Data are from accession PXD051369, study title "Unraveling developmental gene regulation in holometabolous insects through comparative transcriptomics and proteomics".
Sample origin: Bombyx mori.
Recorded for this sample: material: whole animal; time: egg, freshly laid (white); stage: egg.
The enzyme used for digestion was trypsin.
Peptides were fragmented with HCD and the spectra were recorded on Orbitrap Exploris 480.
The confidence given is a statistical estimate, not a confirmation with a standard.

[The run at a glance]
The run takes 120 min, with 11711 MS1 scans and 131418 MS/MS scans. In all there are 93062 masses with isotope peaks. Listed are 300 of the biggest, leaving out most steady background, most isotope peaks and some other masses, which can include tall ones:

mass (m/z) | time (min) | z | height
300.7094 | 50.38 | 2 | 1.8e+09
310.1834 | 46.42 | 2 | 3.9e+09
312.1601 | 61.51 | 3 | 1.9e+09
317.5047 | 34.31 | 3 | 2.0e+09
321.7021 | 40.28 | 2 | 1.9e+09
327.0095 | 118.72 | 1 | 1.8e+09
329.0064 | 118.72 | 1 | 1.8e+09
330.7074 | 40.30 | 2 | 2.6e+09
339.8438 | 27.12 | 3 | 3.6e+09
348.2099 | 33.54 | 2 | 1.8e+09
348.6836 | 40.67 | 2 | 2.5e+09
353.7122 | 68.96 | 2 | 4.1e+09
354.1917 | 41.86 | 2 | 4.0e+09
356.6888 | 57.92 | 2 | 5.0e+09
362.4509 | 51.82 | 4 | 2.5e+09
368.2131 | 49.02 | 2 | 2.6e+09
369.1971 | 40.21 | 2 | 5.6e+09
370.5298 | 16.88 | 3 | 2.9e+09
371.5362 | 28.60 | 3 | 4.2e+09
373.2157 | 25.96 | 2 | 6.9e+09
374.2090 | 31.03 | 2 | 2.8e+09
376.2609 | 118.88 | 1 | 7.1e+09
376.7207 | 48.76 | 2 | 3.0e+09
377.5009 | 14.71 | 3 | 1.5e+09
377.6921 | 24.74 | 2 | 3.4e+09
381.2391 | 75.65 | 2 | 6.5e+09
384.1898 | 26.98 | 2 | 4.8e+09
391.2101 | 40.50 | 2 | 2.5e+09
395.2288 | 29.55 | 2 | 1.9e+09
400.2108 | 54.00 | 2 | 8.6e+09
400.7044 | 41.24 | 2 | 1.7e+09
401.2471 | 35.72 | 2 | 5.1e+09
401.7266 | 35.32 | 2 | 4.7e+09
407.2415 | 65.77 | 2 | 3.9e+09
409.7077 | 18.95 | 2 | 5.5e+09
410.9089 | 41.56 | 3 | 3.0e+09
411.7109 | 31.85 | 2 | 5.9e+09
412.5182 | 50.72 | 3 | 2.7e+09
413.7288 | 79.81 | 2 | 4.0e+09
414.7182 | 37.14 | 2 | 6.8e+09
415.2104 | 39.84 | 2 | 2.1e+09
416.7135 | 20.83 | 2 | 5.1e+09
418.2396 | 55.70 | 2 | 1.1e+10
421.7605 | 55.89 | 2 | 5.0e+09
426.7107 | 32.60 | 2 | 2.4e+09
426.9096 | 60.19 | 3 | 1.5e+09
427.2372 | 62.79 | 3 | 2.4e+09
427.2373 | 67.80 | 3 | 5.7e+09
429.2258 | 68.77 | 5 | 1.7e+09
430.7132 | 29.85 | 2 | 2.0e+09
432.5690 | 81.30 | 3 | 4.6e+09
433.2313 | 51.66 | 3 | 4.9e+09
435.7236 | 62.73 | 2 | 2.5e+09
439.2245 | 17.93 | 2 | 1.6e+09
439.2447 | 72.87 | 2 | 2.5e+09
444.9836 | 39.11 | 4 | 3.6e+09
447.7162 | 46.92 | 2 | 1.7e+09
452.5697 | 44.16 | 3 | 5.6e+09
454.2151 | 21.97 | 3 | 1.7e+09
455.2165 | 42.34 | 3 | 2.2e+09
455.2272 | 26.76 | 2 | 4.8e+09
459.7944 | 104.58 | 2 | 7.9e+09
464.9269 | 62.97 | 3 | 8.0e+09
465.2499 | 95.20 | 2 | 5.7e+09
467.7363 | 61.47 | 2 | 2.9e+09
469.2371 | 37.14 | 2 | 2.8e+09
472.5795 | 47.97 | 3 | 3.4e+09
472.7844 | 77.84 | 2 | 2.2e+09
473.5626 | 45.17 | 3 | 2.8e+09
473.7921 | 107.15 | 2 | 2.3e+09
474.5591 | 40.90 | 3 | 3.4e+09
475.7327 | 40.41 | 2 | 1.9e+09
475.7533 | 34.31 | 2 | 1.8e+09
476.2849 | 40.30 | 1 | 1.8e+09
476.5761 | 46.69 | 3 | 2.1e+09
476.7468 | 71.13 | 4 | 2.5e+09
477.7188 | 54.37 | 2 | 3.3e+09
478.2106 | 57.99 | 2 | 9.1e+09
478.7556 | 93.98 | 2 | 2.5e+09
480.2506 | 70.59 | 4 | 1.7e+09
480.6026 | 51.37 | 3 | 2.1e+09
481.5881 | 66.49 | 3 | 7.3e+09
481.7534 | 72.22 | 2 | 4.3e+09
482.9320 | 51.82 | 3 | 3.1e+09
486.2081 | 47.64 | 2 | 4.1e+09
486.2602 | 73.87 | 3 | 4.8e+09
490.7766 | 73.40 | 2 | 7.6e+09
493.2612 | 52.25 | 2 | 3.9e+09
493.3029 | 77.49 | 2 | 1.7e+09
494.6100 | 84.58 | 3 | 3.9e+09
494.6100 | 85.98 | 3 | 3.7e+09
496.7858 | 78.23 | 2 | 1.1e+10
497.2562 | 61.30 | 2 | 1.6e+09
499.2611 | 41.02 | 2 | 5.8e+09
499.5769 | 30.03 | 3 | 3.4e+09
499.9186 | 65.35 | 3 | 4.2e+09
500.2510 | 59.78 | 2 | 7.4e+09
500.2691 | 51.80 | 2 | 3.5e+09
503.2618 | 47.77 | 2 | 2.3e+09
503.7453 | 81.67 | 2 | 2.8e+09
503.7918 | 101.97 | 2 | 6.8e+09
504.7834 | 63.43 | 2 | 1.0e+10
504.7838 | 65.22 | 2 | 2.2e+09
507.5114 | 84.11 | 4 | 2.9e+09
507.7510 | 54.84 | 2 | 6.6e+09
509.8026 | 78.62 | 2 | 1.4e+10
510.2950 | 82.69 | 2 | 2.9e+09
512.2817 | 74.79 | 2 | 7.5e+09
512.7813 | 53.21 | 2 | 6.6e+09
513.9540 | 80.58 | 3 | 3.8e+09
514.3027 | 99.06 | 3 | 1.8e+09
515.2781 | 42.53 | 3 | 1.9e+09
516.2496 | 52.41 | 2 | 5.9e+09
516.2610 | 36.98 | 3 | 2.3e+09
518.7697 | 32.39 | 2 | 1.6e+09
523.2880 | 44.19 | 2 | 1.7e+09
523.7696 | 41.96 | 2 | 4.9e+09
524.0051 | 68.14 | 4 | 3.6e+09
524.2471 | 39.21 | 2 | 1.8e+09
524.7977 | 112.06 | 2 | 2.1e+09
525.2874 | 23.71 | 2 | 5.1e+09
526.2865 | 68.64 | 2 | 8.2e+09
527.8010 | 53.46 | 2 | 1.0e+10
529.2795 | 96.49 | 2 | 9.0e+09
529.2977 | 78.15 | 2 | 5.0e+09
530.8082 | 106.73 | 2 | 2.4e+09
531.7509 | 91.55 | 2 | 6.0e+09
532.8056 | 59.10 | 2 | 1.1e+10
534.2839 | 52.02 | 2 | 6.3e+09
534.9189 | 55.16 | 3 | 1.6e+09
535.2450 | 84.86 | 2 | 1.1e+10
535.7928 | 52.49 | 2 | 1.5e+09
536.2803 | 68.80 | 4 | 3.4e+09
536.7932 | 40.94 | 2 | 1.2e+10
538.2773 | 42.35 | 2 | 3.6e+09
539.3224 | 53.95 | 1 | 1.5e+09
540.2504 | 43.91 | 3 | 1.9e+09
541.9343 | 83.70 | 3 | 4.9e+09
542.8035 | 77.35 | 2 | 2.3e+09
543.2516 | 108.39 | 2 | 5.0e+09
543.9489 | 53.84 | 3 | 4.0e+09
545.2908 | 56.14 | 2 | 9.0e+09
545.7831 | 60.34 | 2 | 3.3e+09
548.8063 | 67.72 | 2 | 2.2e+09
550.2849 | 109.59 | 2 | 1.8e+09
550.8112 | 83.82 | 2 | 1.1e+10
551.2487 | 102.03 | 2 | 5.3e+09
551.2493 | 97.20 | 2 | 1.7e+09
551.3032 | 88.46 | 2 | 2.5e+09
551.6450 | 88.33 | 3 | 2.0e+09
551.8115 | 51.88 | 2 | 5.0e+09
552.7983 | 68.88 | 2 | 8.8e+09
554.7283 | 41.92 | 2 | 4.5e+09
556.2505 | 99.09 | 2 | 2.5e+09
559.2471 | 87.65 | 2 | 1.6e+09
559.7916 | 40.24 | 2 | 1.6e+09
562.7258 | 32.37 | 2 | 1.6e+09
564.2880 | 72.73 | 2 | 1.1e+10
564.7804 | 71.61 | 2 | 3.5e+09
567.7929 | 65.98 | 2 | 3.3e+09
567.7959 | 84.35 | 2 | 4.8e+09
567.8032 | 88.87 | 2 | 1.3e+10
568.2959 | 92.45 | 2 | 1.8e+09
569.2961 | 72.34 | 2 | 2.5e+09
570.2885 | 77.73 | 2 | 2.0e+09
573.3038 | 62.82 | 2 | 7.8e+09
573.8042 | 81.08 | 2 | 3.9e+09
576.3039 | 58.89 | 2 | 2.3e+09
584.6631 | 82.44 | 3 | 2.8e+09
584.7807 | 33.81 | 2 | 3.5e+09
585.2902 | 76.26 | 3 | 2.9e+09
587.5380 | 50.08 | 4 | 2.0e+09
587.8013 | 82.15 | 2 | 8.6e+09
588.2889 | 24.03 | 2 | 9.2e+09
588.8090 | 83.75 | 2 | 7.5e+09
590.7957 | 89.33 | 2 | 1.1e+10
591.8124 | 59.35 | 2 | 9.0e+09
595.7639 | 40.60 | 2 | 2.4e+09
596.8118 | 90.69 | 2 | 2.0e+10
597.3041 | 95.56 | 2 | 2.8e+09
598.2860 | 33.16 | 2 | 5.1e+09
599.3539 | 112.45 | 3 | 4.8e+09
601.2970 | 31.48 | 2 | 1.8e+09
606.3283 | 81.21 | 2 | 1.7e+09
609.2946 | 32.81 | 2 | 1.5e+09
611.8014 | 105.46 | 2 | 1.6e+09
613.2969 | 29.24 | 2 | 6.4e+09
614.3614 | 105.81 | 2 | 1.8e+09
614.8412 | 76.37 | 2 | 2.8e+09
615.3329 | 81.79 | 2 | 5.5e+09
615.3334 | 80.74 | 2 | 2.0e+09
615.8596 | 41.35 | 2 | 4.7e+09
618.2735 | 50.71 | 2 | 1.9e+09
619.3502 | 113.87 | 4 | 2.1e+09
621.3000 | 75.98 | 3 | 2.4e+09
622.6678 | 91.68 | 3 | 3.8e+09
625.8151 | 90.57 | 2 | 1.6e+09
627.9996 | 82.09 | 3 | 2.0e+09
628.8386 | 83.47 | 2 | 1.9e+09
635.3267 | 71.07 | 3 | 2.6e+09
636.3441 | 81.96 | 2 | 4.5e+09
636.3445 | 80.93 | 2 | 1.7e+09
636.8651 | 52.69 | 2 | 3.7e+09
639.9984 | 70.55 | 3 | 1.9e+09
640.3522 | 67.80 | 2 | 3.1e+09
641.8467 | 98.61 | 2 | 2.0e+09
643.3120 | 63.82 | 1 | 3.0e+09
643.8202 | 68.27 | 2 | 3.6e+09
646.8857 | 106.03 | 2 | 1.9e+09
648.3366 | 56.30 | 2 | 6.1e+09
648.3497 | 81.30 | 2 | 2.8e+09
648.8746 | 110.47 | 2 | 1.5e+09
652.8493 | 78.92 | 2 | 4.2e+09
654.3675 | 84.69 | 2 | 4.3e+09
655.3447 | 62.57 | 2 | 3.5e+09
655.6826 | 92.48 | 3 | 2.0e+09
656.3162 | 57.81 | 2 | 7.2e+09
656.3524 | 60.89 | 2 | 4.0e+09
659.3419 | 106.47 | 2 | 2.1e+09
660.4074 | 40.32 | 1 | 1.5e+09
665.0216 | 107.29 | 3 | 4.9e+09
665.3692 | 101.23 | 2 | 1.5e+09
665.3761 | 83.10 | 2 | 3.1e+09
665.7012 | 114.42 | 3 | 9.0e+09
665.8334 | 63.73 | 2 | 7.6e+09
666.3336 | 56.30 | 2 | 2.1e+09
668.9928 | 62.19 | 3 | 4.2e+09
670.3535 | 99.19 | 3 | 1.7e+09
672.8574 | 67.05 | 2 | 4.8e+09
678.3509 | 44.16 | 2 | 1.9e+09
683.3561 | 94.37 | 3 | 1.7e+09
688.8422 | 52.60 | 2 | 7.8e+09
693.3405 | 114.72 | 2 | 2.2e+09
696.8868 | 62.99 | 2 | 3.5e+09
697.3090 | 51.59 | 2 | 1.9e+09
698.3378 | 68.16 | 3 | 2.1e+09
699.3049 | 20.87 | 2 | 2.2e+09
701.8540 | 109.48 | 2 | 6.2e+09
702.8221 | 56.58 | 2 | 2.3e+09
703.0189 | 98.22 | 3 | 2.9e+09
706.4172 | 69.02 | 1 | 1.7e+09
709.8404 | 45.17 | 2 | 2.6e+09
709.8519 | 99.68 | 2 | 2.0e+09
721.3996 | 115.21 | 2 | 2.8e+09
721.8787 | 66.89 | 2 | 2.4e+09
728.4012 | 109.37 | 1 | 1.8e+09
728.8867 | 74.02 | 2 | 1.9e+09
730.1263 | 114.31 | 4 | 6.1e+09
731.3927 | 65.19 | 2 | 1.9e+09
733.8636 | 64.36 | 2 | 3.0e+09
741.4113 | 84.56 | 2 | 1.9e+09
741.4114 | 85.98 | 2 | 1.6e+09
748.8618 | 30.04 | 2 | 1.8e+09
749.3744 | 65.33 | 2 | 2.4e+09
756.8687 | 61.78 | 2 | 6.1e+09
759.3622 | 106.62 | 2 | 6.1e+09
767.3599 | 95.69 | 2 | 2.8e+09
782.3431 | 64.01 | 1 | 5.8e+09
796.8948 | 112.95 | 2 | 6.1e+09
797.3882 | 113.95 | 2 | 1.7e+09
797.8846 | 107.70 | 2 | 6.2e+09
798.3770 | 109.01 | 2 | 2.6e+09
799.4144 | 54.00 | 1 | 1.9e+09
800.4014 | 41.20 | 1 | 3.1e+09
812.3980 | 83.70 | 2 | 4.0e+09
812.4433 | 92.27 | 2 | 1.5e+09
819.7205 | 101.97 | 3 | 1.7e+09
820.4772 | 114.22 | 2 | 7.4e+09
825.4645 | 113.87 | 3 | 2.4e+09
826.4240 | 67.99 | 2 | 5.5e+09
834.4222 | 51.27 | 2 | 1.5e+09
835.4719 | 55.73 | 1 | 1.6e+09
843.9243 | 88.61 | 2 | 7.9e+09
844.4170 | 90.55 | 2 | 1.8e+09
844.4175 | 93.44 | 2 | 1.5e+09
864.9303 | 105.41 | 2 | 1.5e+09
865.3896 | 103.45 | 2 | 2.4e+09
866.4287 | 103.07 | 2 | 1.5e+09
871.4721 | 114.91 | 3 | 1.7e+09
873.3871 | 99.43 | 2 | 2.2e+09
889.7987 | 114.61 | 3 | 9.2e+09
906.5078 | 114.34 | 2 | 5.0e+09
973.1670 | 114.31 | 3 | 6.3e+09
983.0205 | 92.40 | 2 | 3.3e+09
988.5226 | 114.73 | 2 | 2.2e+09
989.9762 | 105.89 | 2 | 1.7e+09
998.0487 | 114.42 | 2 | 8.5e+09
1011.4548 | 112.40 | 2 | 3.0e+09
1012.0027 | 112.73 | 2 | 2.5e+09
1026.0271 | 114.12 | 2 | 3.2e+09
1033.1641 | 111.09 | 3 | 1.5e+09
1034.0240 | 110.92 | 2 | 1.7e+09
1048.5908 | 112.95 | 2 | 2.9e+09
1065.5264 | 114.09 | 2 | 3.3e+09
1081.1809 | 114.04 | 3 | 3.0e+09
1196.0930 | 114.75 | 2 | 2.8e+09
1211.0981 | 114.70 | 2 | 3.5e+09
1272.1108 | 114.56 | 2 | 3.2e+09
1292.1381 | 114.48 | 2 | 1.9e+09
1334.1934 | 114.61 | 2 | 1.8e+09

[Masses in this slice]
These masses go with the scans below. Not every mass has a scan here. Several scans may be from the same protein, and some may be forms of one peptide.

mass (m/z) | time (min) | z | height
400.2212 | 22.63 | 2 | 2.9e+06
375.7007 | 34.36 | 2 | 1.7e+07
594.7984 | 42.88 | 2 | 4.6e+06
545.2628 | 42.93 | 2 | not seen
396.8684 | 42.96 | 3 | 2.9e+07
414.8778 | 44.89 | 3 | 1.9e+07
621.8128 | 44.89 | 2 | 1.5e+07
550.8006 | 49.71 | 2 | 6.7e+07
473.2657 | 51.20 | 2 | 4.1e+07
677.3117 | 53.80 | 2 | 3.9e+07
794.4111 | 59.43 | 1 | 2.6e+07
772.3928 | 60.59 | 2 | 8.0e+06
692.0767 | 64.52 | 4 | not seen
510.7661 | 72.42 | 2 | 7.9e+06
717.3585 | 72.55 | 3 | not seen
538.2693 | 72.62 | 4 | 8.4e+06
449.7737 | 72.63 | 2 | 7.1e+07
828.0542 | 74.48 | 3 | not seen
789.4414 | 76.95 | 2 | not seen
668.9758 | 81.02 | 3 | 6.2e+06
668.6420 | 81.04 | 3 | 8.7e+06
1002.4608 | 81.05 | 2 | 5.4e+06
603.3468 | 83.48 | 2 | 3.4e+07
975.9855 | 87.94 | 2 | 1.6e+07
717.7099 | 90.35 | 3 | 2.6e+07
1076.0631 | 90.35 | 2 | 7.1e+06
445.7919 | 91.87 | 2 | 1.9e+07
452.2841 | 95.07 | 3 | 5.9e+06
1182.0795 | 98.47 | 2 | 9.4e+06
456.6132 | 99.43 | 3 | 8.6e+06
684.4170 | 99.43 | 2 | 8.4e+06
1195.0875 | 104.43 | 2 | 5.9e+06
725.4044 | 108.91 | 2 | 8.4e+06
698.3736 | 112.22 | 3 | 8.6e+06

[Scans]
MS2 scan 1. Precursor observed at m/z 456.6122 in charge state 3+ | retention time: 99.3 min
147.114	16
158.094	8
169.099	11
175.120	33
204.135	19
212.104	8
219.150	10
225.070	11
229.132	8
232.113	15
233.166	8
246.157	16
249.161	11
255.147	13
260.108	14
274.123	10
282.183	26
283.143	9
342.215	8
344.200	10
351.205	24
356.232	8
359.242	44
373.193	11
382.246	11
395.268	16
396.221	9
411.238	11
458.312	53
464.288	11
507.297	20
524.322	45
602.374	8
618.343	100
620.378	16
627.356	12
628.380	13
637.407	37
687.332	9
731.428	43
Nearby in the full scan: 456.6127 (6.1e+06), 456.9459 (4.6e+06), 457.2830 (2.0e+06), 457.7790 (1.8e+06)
Candidate sequences:
* KNPALILC(+57.02)VLAR, probability 0.99
Explained peaks:
618.343	y(5)
458.312	y(4)
524.322	b(5)
359.242	y(3)
731.428	y(6)
637.407	b(6)
175.120	y(1)
282.183	internal PAL
507.297	b(5)-17
395.268	internal PALI
246.157	y(2)
232.113	internal C(+57.02)V-28
260.108	internal C(+57.02)V
169.099	internal PA
411.238	b(4)
373.193	internal LC(+57.02)V
274.123	internal LC(+57.02)
283.143	internal NPA
342.215	y(3)-17
158.094	y(1)-17
229.132	y(2)-17
212.104	internal NP

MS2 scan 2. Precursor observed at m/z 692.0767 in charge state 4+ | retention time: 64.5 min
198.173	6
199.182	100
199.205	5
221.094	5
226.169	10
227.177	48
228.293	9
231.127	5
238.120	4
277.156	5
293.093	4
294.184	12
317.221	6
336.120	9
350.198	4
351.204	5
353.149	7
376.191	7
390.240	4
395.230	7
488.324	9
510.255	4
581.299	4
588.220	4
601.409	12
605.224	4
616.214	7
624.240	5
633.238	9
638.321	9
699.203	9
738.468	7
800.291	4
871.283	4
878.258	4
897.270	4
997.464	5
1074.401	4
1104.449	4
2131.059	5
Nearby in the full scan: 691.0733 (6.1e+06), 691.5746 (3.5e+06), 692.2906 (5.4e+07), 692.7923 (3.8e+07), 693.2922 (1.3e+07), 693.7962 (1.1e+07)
Candidate sequences: unknown

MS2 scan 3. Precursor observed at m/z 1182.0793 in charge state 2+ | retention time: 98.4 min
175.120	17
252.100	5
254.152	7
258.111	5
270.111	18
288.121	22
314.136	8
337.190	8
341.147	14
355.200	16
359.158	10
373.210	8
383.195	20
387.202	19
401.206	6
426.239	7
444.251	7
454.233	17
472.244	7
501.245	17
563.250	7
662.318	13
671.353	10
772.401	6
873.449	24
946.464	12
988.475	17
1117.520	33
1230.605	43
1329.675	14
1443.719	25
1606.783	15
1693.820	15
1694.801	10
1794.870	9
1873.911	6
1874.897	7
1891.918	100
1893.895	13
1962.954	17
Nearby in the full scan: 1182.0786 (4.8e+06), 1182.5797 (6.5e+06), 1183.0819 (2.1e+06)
Candidate sequences:
* EGTIAPTSYNVIEDTTGLNPDR, probability 0.99
Explained peaks:
1891.918	y(17)
1230.605	y(11)
1117.520	y(10)
1443.719	y(13)
873.449	y(8)
288.121	b(3)
383.195	b(4)-18
387.202	y(3)
270.111	b(3)-18
1962.954	y(18)
454.233	b(5)-18
501.245	y(4)
988.475	y(9)
175.120	y(1)
1606.783	y(14)
1693.820	y(15)
1329.675	y(12)
662.318	internal PTSYNV
946.464	y(17)^2+
671.353	y(6)
1794.870	y(16)
373.210	a(4)
563.250	internal PTSYN
444.251	a(5)
1874.897	y(17)-17
472.244	b(5)
772.401	y(7)
401.206	b(4)
1873.911	y(17)-18

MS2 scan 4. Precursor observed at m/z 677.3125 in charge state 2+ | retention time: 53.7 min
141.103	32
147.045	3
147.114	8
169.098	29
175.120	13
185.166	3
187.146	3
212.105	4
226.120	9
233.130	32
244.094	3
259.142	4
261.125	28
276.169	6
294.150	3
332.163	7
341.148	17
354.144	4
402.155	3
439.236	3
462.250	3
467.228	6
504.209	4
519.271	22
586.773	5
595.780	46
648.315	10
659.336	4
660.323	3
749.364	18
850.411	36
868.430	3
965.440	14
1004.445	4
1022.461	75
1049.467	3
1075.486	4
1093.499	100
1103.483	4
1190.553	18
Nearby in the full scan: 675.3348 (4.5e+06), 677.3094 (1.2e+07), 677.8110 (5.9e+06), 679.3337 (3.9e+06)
Candidate sequences:
* YPAGDTTEGWTR, probability 0.99
Explained peaks:
1093.499	y(10)
1022.461	y(9)
595.780	y(11)^2+
850.411	y(7)
141.103	internal PA-28
233.130	a(2)
169.098	internal PA
261.125	b(2)
519.271	y(4)
749.364	y(6)
1190.553	y(11)
341.148	internal PAGD
965.440	y(8)
175.120	y(1)
648.315	y(5)
226.120	internal PAG
332.163	b(3)
276.169	y(2)
586.773	y(11)-18^2+
1075.486	y(10)-18
1004.445	y(9)-18
259.142	y(2)-17
504.209	b(5)
244.094	internal AGD
462.250	y(3)

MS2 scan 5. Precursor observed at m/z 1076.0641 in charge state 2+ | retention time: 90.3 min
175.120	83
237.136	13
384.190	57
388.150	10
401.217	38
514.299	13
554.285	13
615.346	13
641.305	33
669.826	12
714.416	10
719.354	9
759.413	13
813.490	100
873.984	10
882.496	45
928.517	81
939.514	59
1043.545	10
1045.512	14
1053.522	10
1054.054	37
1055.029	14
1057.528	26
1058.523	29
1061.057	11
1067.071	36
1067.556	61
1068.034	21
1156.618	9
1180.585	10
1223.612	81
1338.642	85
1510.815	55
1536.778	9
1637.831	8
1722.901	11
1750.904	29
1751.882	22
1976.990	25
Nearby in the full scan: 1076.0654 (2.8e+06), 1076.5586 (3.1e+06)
Candidate sequences:
* SGENPRPGTVIDDVVTLPER, probability 0.99
Explained peaks:
813.490	y(7)
1338.642	b(13)
175.120	y(1)
928.517	y(8)
1223.612	b(12)
1067.556	precursor-17^2+
939.514	y(17)^2+
384.190	y(3)-17
1510.815	y(14)
882.496	y(16)^2+
401.217	y(3)
1067.071	precursor-18^2+
641.305	b(6)
1750.904	b(17)
1976.990	b(19)
514.299	y(4)
615.346	y(5)
669.826	b(13)^2+
388.150	b(4)
1043.545	y(9)
873.984	y(16)-17^2+
714.416	y(6)
719.354	b(14)^2+
1536.778	b(15)
1156.618	y(10)
1637.831	b(16)

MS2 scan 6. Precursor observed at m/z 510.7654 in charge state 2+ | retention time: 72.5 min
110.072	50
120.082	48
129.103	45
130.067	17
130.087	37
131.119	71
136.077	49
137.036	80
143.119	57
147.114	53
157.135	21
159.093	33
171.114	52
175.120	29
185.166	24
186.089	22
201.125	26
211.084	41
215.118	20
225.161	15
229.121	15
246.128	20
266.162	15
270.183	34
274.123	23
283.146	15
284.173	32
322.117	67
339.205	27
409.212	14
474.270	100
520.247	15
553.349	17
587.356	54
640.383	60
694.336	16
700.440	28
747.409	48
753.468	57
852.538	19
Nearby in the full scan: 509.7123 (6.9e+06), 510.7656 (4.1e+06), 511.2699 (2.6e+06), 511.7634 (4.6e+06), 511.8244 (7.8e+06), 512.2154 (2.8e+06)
Candidate sequences:
* LC(+57.02)PLQFDK, probability 0.30
* something else, probability 0.70
Explained peaks:
147.114	y(1)
120.082	F immonium
747.409	y(6)
129.103	y(1)-18
130.087	y(1)-17
274.123	b(2)
246.128	a(2)
520.247	y(4)-17
409.212	y(3)

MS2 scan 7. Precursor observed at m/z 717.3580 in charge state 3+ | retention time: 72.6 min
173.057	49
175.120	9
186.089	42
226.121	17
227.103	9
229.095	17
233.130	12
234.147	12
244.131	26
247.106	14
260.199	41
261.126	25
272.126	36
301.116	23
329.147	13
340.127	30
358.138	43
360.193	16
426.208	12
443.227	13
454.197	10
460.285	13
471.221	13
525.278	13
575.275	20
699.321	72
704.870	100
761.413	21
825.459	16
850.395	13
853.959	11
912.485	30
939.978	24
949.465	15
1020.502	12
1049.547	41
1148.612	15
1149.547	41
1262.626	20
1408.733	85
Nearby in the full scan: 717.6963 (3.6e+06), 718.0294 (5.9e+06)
Candidate sequences:
* DGVGDGQIPYVHSHEVAEIK, probability 0.99
Explained peaks:
704.870	y(12)^2+
1408.733	y(12)
173.057	b(2)
358.138	internal GDGQ
186.089	internal GQ
260.199	y(2)
1049.547	y(9)
272.126	b(3)
912.485	y(8)
244.131	a(3)
261.126	internal PY
939.978	y(17)^2+
301.116	internal DGQ
761.413	y(13)^2+
360.193	internal PYV
825.459	y(7)
1148.612	y(10)
525.278	y(9)^2+
329.147	b(4)
233.130	internal PY-28
853.959	y(15)^2+

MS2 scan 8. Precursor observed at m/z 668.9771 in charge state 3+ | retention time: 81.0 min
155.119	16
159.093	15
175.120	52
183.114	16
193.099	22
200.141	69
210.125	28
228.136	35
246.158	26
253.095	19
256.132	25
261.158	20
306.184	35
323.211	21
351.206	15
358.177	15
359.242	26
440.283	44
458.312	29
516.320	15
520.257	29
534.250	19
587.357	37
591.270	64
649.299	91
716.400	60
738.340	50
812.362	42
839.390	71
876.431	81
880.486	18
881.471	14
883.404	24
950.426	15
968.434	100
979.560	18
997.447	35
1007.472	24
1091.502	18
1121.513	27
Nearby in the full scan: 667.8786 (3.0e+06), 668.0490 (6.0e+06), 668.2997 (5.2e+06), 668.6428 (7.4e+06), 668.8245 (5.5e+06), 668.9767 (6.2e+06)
Candidate sequences:
* HDGPIEYANMC(+57.02)EEVIAR with an M+1 precursor, probability 0.99
Explained peaks:
649.299	b(6)
876.431	y(7)
839.390	y(14)-17^2+
716.400	y(6)
175.120	y(1)
812.362	b(7)
587.357	y(5)
997.447	b(9)
458.312	y(4)
520.257	b(5)
1121.513	y(9)
246.158	y(2)
359.242	y(3)
1007.472	y(8)
883.404	b(8)
253.095	b(2)

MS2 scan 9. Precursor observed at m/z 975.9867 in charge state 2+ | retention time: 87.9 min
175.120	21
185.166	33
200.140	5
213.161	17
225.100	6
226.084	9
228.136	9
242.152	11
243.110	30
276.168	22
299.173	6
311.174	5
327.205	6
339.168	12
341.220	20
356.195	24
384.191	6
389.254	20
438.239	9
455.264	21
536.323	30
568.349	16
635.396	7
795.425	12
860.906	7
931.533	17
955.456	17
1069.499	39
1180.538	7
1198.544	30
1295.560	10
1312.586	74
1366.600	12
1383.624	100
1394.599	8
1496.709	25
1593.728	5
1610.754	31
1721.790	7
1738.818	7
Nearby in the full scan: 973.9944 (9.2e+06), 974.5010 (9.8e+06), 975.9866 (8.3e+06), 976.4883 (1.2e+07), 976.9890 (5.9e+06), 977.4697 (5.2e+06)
Candidate sequences:
* VIQNLANENC(+57.02)C(+57.02)VFLTR, probability 0.99
Explained peaks:
1383.624	y(11)
1312.586	y(10)
1069.499	y(8)
185.166	a(2)
1610.754	y(13)
243.110	internal QN
1198.544	y(9)
536.323	y(4)
1496.709	y(12)
356.195	internal IQN
276.168	y(2)
455.264	b(4)
175.120	y(1)
341.220	b(3)
389.254	y(3)
213.161	b(2)
955.456	y(7)
568.349	b(5)
795.425	y(6)
1366.600	y(11)-17
242.152	internal IQ
1295.560	y(10)-17
228.136	internal NL
438.239	b(4)-17
1738.818	y(14)
1721.790	y(14)-17
860.906	y(14)-18^2+
635.396	y(5)
1180.538	y(9)-18
299.173	internal NLA
1593.728	y(13)-17
200.140	internal NL-28

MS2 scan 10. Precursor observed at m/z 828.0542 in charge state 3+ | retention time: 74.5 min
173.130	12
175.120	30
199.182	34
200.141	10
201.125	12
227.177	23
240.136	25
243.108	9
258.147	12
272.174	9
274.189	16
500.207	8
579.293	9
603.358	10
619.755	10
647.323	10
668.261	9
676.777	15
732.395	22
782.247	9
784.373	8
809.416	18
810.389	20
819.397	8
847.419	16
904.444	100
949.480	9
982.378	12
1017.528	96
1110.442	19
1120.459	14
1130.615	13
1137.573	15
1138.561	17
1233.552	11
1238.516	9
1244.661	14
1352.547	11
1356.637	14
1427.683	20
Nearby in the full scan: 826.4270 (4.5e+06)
Candidate sequences:
* LSPHDDSDDQQNILGDETVEVR, probability 0.99
Explained peaks:
904.444	y(8)
1017.528	y(9)
199.182	internal IL-28
175.120	y(1)
227.177	internal IL
732.395	y(6)
1110.442	b(10)
274.189	y(2)
847.419	y(7)
676.777	b(12)^2+
1244.661	y(11)
1130.615	y(10)
201.125	b(2)
982.378	b(9)
173.130	a(2)
1352.547	b(12)
619.755	b(11)^2+
668.261	b(12)-17^2+

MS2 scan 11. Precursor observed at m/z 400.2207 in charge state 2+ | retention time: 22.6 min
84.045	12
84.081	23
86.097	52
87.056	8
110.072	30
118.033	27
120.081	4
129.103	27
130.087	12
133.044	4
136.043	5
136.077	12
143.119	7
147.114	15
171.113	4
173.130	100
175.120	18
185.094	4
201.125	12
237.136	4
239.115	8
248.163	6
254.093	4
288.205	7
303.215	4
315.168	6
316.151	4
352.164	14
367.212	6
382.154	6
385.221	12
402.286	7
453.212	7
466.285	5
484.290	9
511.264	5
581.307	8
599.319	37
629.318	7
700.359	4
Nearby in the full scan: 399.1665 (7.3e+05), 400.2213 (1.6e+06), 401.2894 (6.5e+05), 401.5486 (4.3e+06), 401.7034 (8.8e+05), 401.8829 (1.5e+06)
Candidate sequences:
* SLDVHTK, probability 0.98
Explained peaks:
173.130	a(2)
86.097	L/I immonium
599.319	y(5)
110.072	H immonium
129.103	y(1)-18
84.081	K-17 immonium
147.114	y(1)
352.164	internal DVH
201.125	b(2)
130.087	y(1)-17
385.221	y(3)
484.290	y(4)
581.307	y(5)-18
239.115	internal HT
453.212	internal DVHT
367.212	y(3)-18
248.163	y(2)
466.285	y(4)-18
316.151	b(3)
237.136	internal VH

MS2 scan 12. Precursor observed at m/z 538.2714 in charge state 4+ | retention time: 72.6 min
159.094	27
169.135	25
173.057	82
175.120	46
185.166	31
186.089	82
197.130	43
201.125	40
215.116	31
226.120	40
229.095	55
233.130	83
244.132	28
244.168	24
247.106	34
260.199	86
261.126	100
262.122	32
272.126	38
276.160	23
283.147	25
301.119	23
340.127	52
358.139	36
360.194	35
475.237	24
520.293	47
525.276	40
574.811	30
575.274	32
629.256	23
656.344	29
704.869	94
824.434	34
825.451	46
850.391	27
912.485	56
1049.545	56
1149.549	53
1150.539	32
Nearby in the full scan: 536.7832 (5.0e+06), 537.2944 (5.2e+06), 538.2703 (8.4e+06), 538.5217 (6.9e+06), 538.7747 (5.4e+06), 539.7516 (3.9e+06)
Same neutral mass as scan 7, in a different charge state and at about the same time. The peaks in common include that scan's b(2), b(3), y(2), y(7), y(8), y(9), y(9)^2+ and y(12)^2+.
Candidate sequences:
* DGVGDGQIPYVHSHEVAEIK, probability 0.99
Explained peaks:
704.869	y(12)^2+
260.199	y(2)
173.057	b(2)
912.485	y(8)
1049.545	y(9)
825.451	y(7)
525.276	y(9)^2+
272.126	b(3)
358.139	internal GDGQ
360.194	internal PYV
574.811	y(10)^2+
656.344	y(11)^2+
244.132	a(3)
629.256	b(7)

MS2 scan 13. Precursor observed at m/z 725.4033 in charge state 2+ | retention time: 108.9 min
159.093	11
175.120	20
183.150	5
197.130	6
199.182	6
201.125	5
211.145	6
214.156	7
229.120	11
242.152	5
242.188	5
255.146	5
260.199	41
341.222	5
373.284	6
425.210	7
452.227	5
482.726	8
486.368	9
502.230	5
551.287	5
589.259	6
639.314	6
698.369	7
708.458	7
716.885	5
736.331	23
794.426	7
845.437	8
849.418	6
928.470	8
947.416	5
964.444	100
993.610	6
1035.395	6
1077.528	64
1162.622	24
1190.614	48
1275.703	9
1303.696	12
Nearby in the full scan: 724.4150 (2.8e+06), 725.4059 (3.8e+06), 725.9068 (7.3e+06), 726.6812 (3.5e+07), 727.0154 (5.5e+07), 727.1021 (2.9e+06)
Candidate sequences:
* RDTESFIDLIIK, probability 0.99
Explained peaks:
964.444	b(8)
1077.528	b(9)
1190.614	b(10)
260.199	y(2)
1162.622	a(10)
736.331	b(6)
1303.696	b(11)
229.120	internal ID
486.368	y(4)
1275.703	y(11)-18
482.726	b(8)^2+
425.210	b(7)^2+
849.418	b(7)
373.284	y(3)
589.259	b(5)
502.230	b(4)
201.125	internal ID-28
947.416	b(8)-17
242.188	y(2)-18

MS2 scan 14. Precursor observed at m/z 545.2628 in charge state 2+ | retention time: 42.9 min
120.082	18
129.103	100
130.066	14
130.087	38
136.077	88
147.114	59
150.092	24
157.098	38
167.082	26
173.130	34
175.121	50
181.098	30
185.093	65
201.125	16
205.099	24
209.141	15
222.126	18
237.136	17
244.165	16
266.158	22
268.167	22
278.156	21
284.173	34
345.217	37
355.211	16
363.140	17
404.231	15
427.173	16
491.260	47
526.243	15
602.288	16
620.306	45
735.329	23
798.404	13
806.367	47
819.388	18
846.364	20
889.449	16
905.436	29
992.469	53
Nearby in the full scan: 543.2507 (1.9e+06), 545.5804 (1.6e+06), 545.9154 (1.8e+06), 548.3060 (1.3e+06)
Candidate sequences:
* PSVC(+57.02)QYAHK, probability 0.99
Explained peaks:
129.103	y(1)-18
136.077	Y immonium
185.093	b(2)
147.114	y(1)
992.469	y(8)
806.367	y(6)
130.087	y(1)-17
157.098	a(2)
284.173	y(2)
905.436	y(7)
167.082	b(2)-18
355.211	y(3)

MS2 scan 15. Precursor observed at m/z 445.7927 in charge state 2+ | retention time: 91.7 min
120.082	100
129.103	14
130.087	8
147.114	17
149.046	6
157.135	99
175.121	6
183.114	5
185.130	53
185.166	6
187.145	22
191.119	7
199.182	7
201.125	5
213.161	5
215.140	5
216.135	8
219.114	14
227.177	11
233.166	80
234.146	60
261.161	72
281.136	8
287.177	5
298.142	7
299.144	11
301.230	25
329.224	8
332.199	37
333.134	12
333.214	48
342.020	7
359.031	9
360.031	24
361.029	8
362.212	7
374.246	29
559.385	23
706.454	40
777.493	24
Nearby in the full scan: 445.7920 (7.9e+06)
Candidate sequences:
* LAFIIVSK, probability 0.95
Explained peaks:
120.082	F immonium
157.135	a(2)
233.166	internal FI-28
261.161	internal FI
234.146	y(2)
185.130	b(2)
333.214	y(3)
706.454	y(6)
332.199	b(3)
374.246	internal FII
777.493	y(7)
559.385	y(5)
147.114	y(1)
129.103	y(1)-18
219.114	internal AF
227.177	internal II
216.135	y(2)-18
130.087	y(1)-17
191.119	internal AF-28
199.182	internal II-28
185.166	internal IV-28
213.161	internal IV
215.140	y(4)-17^2+

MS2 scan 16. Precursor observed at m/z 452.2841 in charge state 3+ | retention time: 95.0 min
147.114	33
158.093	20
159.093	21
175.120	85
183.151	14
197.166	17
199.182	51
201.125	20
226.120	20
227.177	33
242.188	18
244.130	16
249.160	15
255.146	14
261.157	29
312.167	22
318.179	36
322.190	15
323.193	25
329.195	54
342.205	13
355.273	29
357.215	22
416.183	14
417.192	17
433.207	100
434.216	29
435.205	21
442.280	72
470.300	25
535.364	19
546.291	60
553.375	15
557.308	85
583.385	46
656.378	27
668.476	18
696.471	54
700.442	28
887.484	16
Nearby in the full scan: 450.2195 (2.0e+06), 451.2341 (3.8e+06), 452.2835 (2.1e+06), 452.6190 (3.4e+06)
Candidate sequences:
* LLLKDIILN(+0.98)GNK, probability 0.99
Explained peaks:
433.207	y(4)
546.291	y(5)
696.471	b(6)
199.182	a(2)
583.385	b(5)
318.179	y(3)
147.114	y(1)
227.177	b(2)
355.273	internal LLK
261.157	y(2)
470.300	internal LLKD
357.215	internal LKD
668.476	a(6)
244.130	y(2)-17
887.484	y(8)
416.183	y(4)-17
342.205	internal DII

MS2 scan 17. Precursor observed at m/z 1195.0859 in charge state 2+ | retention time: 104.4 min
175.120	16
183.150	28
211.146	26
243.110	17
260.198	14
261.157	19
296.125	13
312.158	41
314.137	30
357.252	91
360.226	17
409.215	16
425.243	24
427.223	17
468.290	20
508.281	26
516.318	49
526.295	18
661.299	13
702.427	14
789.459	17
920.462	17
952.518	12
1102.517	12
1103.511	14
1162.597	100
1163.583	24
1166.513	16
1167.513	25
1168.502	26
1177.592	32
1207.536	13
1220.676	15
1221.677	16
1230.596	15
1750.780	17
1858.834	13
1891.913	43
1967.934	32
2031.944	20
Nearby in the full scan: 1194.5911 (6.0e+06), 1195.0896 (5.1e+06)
Candidate sequences:
* (+26.02)-EGTIAPTSYNVIEDTTGLNPDR, probability 0.35
* something else, probability 0.65
Explained peaks:
1891.913	y(17)
314.137	b(3)
427.223	b(4)
175.120	y(1)
409.215	b(4)-18
1230.596	y(11)
296.125	b(3)-18

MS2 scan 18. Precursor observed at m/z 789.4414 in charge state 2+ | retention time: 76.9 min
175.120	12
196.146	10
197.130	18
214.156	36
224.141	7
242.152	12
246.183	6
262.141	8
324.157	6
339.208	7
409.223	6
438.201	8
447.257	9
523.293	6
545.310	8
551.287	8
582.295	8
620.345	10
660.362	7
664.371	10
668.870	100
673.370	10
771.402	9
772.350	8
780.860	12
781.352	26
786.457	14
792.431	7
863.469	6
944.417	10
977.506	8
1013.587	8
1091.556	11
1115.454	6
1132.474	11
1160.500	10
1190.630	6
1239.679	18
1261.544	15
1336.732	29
Candidate sequences:
* QLPPENIIQANNVK, probability 0.99
Explained peaks:
668.870	y(12)^2+
214.156	a(2)
1336.732	y(12)
1239.679	y(11)
786.457	y(7)
242.152	b(2)
673.370	y(6)
664.371	internal PPENII
620.345	y(11)^2+
545.310	y(5)
551.287	internal PPENI
438.201	internal PPEN
1013.587	y(9)
224.141	b(2)-18
792.431	b(7)
339.208	b(3)
660.362	y(12)-17^2+
246.183	y(2)
324.157	internal PPE

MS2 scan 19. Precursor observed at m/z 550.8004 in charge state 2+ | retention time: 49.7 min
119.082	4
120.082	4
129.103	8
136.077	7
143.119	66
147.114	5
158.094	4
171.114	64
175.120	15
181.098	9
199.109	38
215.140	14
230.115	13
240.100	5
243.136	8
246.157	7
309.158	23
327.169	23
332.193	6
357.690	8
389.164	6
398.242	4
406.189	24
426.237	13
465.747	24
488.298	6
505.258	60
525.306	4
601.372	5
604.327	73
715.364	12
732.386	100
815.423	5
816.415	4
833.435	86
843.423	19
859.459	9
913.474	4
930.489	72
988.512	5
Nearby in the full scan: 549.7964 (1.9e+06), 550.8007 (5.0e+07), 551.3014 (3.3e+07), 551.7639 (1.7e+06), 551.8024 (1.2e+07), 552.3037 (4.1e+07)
Candidate sequences:
* AVPTQVVC(+57.02)AR, probability 0.99
Explained peaks:
732.386	y(6)
833.435	y(7)
604.327	y(5)
930.489	y(8)
143.119	a(2)
171.114	b(2)
505.258	y(4)
199.109	internal PT
406.189	y(3)
465.747	y(8)^2+
309.158	internal PTQ-18
327.169	internal PTQ
175.120	y(1)
230.115	internal TQ
426.237	internal VPTQ
715.364	y(6)-17
181.098	internal PT-18
246.157	y(2)
389.164	y(3)-17
815.423	y(7)-18
816.415	y(7)-17
158.094	y(1)-17
525.306	internal PTQVV

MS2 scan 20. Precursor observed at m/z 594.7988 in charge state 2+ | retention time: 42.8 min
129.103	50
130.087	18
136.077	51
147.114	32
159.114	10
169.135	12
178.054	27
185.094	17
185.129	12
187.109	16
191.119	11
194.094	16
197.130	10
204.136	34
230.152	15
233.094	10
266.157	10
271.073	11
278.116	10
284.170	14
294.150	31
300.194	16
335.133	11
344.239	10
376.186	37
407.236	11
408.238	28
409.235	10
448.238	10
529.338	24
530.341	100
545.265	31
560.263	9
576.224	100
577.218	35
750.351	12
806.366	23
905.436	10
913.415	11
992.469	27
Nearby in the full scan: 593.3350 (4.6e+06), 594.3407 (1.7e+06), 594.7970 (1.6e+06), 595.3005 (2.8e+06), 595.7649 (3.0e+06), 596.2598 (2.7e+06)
Against scan 14, the neutral mass is about 99.07 Da heavier. The peaks in common include scan 14's y(1), y(2), y(6) and y(8).
Candidate sequences:
* VPSVC(+57.02)QYAHK, probability 0.99
Explained peaks:
136.077	Y immonium
129.103	y(1)-18
147.114	y(1)
545.265	y(9)^2+
992.469	y(8)
806.366	y(6)
130.087	y(1)-17
284.170	y(2)
169.135	a(2)
197.130	b(2)

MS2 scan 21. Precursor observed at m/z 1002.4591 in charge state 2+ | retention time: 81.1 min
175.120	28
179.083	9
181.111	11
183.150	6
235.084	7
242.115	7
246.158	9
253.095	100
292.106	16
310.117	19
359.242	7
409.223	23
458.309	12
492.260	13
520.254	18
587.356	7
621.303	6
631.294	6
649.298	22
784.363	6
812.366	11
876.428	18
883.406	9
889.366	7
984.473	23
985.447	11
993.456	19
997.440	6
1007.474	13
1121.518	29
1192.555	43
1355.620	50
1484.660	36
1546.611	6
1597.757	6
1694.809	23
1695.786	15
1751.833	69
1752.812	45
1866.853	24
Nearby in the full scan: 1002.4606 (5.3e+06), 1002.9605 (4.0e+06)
Candidate sequences:
* HDGPIEYANMC(+57.02)EEVIAR, probability 0.99
Explained peaks:
253.095	b(2)
1751.833	y(15)
1355.620	y(11)
1192.555	y(10)
1484.660	y(12)
1121.518	y(9)
175.120	y(1)
1866.853	y(16)
1694.809	y(14)
649.298	b(6)
310.117	b(3)
993.456	precursor-18^2+
876.428	y(7)
520.254	b(5)
292.106	b(3)-18
492.260	a(5)
1007.474	y(8)
458.309	y(4)
812.366	b(7)
246.158	y(2)
883.406	b(8)
359.242	y(3)
587.356	y(5)
235.084	b(2)-18
631.294	b(6)-18
997.440	b(9)
1546.611	b(13)
621.303	a(6)
784.363	a(7)
1597.757	y(13)

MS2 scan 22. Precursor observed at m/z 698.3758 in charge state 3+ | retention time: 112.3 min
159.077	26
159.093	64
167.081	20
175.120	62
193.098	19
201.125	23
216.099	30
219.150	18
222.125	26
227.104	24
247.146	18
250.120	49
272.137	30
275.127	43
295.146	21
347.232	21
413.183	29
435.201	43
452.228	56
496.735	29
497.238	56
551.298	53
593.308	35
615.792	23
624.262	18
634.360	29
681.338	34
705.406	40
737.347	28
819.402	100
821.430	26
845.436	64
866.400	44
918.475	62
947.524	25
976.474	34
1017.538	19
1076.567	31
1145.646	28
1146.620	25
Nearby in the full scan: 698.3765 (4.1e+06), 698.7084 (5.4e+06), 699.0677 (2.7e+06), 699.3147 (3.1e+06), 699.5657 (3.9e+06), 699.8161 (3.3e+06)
Candidate sequences:
* RFTSTPEVVEELATWSLK, probability 0.90
Explained peaks:
819.402	b(7)
159.093	W immonium
918.475	b(8)
705.406	y(6)
593.308	b(5)
1076.567	y(9)
634.360	y(5)
947.524	y(8)
347.232	y(3)
1017.538	b(9)

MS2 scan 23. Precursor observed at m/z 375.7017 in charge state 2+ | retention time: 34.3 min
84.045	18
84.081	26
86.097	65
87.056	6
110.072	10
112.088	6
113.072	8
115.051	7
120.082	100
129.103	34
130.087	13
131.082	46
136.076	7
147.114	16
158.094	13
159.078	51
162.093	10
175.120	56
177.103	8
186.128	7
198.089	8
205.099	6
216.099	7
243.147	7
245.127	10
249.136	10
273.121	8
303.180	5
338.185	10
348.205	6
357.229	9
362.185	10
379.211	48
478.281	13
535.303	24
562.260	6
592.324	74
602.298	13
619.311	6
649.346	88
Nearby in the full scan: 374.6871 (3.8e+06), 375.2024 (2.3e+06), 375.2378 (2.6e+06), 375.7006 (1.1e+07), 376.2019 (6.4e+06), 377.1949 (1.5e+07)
Candidate sequences:
* TGGGVGFR, probability 0.99
Explained peaks:
120.082	F immonium
649.346	y(7)
592.324	y(6)
175.120	y(1)
159.078	b(2)
379.211	y(3)
131.082	a(2)
535.303	y(5)
478.281	y(4)
158.094	y(1)-17
245.127	a(4)
362.185	y(3)-17
198.089	b(3)-18
177.103	internal GF-28
273.121	b(4)
216.099	b(3)
115.051	internal GG
205.099	internal GF
87.056	internal GG-28
112.088	R-17 immonium

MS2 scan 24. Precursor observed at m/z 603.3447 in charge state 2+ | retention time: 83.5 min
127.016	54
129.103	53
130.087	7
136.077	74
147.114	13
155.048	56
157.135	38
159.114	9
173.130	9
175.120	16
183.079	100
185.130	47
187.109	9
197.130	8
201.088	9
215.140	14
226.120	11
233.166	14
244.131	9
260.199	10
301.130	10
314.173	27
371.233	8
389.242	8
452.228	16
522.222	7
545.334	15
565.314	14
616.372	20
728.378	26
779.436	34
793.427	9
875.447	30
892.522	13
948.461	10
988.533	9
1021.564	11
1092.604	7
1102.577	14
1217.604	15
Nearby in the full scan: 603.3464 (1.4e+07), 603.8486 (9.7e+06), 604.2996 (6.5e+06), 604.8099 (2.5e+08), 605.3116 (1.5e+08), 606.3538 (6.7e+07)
Candidate sequences:
* LAEIYAGVEIK, probability 0.99
Explained peaks:
136.077	Y immonium
129.103	y(1)-18
185.130	b(2)
157.135	a(2)
779.436	y(7)
314.173	b(3)
616.372	y(6)
545.334	y(5)
147.114	y(1)
892.522	y(8)
1021.564	y(9)
260.199	y(2)
389.242	y(3)
371.233	y(3)-18
1092.604	y(10)
130.087	y(1)-17

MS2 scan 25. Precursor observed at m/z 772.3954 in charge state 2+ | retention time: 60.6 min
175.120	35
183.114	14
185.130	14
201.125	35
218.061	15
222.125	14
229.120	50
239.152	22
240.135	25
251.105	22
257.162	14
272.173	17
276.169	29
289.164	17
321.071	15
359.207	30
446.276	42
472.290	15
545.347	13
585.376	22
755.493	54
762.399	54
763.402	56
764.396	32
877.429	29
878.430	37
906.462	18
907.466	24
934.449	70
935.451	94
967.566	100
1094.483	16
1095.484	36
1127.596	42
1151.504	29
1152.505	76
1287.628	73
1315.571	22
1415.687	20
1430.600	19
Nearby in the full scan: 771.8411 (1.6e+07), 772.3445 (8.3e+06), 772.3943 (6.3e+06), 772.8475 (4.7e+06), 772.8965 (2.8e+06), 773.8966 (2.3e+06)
Candidate sequences:
* KQC(+57.02)C(+57.02)PDGIIISPR, probability 0.99
Explained peaks:
967.566	y(9)
1287.628	y(11)
1127.596	y(10)
175.120	y(1)
359.207	y(3)
240.135	b(2)-17
585.376	y(5)
239.152	b(2)-18
1415.687	y(12)
272.173	y(2)
472.290	y(4)
257.162	b(2)

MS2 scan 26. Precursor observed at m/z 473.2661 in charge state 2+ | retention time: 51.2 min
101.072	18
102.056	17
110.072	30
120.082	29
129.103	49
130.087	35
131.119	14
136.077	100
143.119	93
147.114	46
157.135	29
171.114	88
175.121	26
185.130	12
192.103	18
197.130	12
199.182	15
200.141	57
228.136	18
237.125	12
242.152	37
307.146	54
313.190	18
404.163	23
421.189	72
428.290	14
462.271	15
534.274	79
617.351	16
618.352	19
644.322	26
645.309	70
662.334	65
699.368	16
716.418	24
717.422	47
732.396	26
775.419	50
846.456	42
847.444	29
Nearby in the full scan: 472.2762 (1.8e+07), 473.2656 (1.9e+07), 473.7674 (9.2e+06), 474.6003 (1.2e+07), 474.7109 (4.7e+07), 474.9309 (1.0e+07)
Candidate sequences:
* VAIQINC(+57.02)K, probability 0.99
Explained peaks:
143.119	a(2)
171.114	b(2)
534.274	y(4)
421.189	y(3)
645.309	y(5)-17
662.334	y(5)
200.141	internal IN-28
307.146	y(2)
775.419	y(6)
129.103	y(1)-18
147.114	y(1)
846.456	y(7)
242.152	internal IQ
130.087	y(1)-17
157.135	internal AI-28
404.163	y(3)-17
313.190	internal AIQ
101.072	Q immonium
228.136	internal IN
185.130	internal AI

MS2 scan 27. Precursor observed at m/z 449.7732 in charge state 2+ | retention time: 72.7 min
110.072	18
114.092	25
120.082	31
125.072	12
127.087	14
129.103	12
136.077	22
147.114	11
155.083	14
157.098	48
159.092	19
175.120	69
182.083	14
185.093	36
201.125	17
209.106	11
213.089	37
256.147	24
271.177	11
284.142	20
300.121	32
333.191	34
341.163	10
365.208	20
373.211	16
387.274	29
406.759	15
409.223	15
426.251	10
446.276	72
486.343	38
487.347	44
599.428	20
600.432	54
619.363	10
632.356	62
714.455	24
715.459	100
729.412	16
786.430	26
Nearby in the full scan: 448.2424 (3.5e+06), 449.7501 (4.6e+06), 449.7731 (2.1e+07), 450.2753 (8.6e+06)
Candidate sequences:
* SPDLVVIR, probability 0.99
Explained peaks:
175.120	y(1)
157.098	a(2)
486.343	y(4)
185.093	b(2)
300.121	b(3)
387.274	y(3)
714.455	y(6)
599.428	y(5)
271.177	y(2)-17

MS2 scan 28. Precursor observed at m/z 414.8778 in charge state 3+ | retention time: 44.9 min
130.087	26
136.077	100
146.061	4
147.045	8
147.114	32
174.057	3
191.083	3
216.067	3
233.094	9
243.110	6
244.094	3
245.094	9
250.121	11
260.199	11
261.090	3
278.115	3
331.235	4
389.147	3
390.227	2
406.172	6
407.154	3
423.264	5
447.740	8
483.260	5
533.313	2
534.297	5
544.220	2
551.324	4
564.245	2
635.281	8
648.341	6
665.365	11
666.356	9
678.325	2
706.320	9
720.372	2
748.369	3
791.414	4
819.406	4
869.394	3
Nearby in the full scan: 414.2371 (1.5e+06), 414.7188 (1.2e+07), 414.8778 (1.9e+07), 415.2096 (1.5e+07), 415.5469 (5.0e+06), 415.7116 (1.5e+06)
Candidate sequences:
* NYADRYEAIK, probability 0.99
Explained peaks:
136.077	Y immonium
147.114	y(1)
130.087	y(1)-17
260.199	y(2)
250.121	a(2)
447.740	y(7)^2+
483.260	y(8)^2+
331.235	y(3)
278.115	b(2)
261.090	b(2)-17
390.227	y(6)^2+
564.245	internal DRYE

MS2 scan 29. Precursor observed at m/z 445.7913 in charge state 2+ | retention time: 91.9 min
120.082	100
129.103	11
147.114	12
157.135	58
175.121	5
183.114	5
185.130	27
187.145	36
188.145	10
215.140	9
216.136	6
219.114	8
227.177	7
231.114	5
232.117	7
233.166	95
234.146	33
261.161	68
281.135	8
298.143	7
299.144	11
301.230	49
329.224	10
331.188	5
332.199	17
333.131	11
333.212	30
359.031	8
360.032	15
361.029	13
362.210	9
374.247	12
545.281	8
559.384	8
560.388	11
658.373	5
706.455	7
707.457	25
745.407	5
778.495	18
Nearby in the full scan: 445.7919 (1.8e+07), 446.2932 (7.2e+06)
The same precursor as scan 15 and at about the same time. The peaks in common include that scan's b(2), b(3), y(1), y(2), y(3), y(5) and y(6).
Candidate sequences:
* LAFIIVSK, probability 0.75
* something else, probability 0.25
Explained peaks:
120.082	F immonium
157.135	a(2)
234.146	y(2)
333.212	y(3)
185.130	b(2)
332.199	b(3)
374.247	internal FII
147.114	y(1)
129.103	y(1)-18
215.140	y(4)-17^2+
559.384	y(5)
706.455	y(6)
216.136	y(2)-18

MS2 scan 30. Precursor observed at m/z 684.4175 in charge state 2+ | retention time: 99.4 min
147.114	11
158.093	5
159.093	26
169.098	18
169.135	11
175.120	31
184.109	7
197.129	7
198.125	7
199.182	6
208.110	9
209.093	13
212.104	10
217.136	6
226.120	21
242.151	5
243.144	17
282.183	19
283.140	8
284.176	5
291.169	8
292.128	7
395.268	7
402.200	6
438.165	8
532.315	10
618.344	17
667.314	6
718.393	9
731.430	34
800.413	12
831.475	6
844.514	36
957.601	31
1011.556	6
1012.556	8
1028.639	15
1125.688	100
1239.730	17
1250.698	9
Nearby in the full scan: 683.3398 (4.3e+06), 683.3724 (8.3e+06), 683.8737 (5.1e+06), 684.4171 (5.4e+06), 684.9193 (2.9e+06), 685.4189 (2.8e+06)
Same neutral mass as scan 1, in a different charge state and at about the same time. Recurring here: scan 1's y(1), y(5) and y(6).
Candidate sequences:
* KNPALILC(+57.02)VLAR, probability 0.99
Explained peaks:
1125.688	y(10)
844.514	y(7)
731.430	y(6)
175.120	y(1)
957.601	y(8)
226.120	b(2)-17
282.183	internal PAL
169.098	internal PA
1239.730	y(11)
618.344	y(5)
243.144	b(2)
1028.639	y(9)
212.104	internal NP
283.140	internal NPA
184.109	internal NP-28
395.268	internal PALI
158.093	y(1)-17
Probable second peptide in the scan: M(+15.99)NC(+57.02)M(+15.99)EYAYQLWLQGSK, 3+, precursor 685.30. Ions: y(1) 147.114, y(3) 291.169, y(5) 532.315, y(6) 718.393, y(7) 831.475

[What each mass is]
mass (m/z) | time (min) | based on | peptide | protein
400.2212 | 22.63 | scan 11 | SLDVHTK | Siwi
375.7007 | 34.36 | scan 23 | TGGGVGFR | Siwi
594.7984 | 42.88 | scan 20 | VPSVC(+57.02)QYAHK | Siwi
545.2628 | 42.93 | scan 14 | PSVC(+57.02)QYAHK | Siwi
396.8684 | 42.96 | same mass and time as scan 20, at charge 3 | VPSVC(+57.02)QYAHK | Siwi
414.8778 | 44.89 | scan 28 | NYADRYEAIK | Siwi
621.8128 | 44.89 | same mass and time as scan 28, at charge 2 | NYADRYEAIK | Siwi
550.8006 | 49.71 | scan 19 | AVPTQVVC(+57.02)AR | Siwi
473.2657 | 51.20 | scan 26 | VAIQINC(+57.02)K | Siwi
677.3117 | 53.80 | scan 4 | YPAGDTTEGWTR | Siwi
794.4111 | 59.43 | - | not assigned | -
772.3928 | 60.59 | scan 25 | KQC(+57.02)C(+57.02)PDGIIISPR | G-protein coupled receptors family 2 profile 2 domain-containing protein (A0A8R2ALP7)
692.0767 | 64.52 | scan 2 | not assigned | -
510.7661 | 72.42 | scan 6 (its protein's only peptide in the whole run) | LC(+57.02)PLQFDK (only a guess) | Tetratricopeptide repeat protein 1 (A0A8R1WHQ8), if the peptide is right (rests on one peptide)
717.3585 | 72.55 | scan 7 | DGVGDGQIPYVHSHEVAEIK | Siwi
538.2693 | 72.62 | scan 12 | DGVGDGQIPYVHSHEVAEIK | Siwi
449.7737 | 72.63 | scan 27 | SPDLVVIR | Siwi
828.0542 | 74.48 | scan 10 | LSPHDDSDDQQNILGDETVEVR | G-protein coupled receptors family 2 profile 2 domain-containing protein (A0A8R2ALP7)
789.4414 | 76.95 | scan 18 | QLPPENIIQANNVK | Siwi
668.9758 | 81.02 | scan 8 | HDGPIEYANMC(+57.02)EEVIAR with an M+1 precursor | Siwi
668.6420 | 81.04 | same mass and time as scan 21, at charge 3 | HDGPIEYANMC(+57.02)EEVIAR | Siwi
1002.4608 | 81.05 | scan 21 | HDGPIEYANMC(+57.02)EEVIAR | Siwi
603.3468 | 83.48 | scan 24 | LAEIYAGVEIK | Siwi
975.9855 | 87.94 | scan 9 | VIQNLANENC(+57.02)C(+57.02)VFLTR | G-protein coupled receptors family 2 profile 2 domain-containing protein (A0A8R2ALP7)
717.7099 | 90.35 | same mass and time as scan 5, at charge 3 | SGENPRPGTVIDDVVTLPER | Siwi
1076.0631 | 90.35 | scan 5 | SGENPRPGTVIDDVVTLPER | Siwi
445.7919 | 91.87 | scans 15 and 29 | LAFIIVSK | Siwi
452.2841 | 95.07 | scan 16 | LLLKDIILN(+0.98)GNK | G-protein coupled receptors family 2 profile 2 domain-containing protein (A0A8R2ALP7)
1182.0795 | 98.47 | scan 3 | EGTIAPTSYNVIEDTTGLNPDR | Siwi
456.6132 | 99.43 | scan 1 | KNPALILC(+57.02)VLAR | Siwi
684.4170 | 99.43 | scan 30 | KNPALILC(+57.02)VLAR | Siwi
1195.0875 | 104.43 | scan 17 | (+26.02)-EGTIAPTSYNVIEDTTGLNPDR (only a guess) | Siwi, if the peptide is right
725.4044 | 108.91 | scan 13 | RDTESFIDLIIK | Siwi
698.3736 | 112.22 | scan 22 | RFTSTPEVVEELATWSLK | Siwi

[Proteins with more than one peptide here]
- Scans 1, 3, 4, 5, 7, 8, 11, 12, 13, 14, 15, 18, 19, 20, 21, 22, 23, 24, 26, 27, 28 and 30: 19 peptides of Piwi-like protein Siwi (Siwi, A8D8P8). These scans cover residues 441-447, 463-480, 492-517, 543-562, 565-611, 619-628, 642-649, 740-759, 762-780, 793-812, 824-845 and 866-875 of its 899 residues. Scans 17 and 29 may belong here too.
- Scans 9, 10, 16 and 25: 4 peptides of G-protein coupled receptors family 2 profile 2 domain-containing protein (A0A8R2ALP7). These scans cover residues 19-31, 49-60, 363-378 and 384-405 of its 407 residues.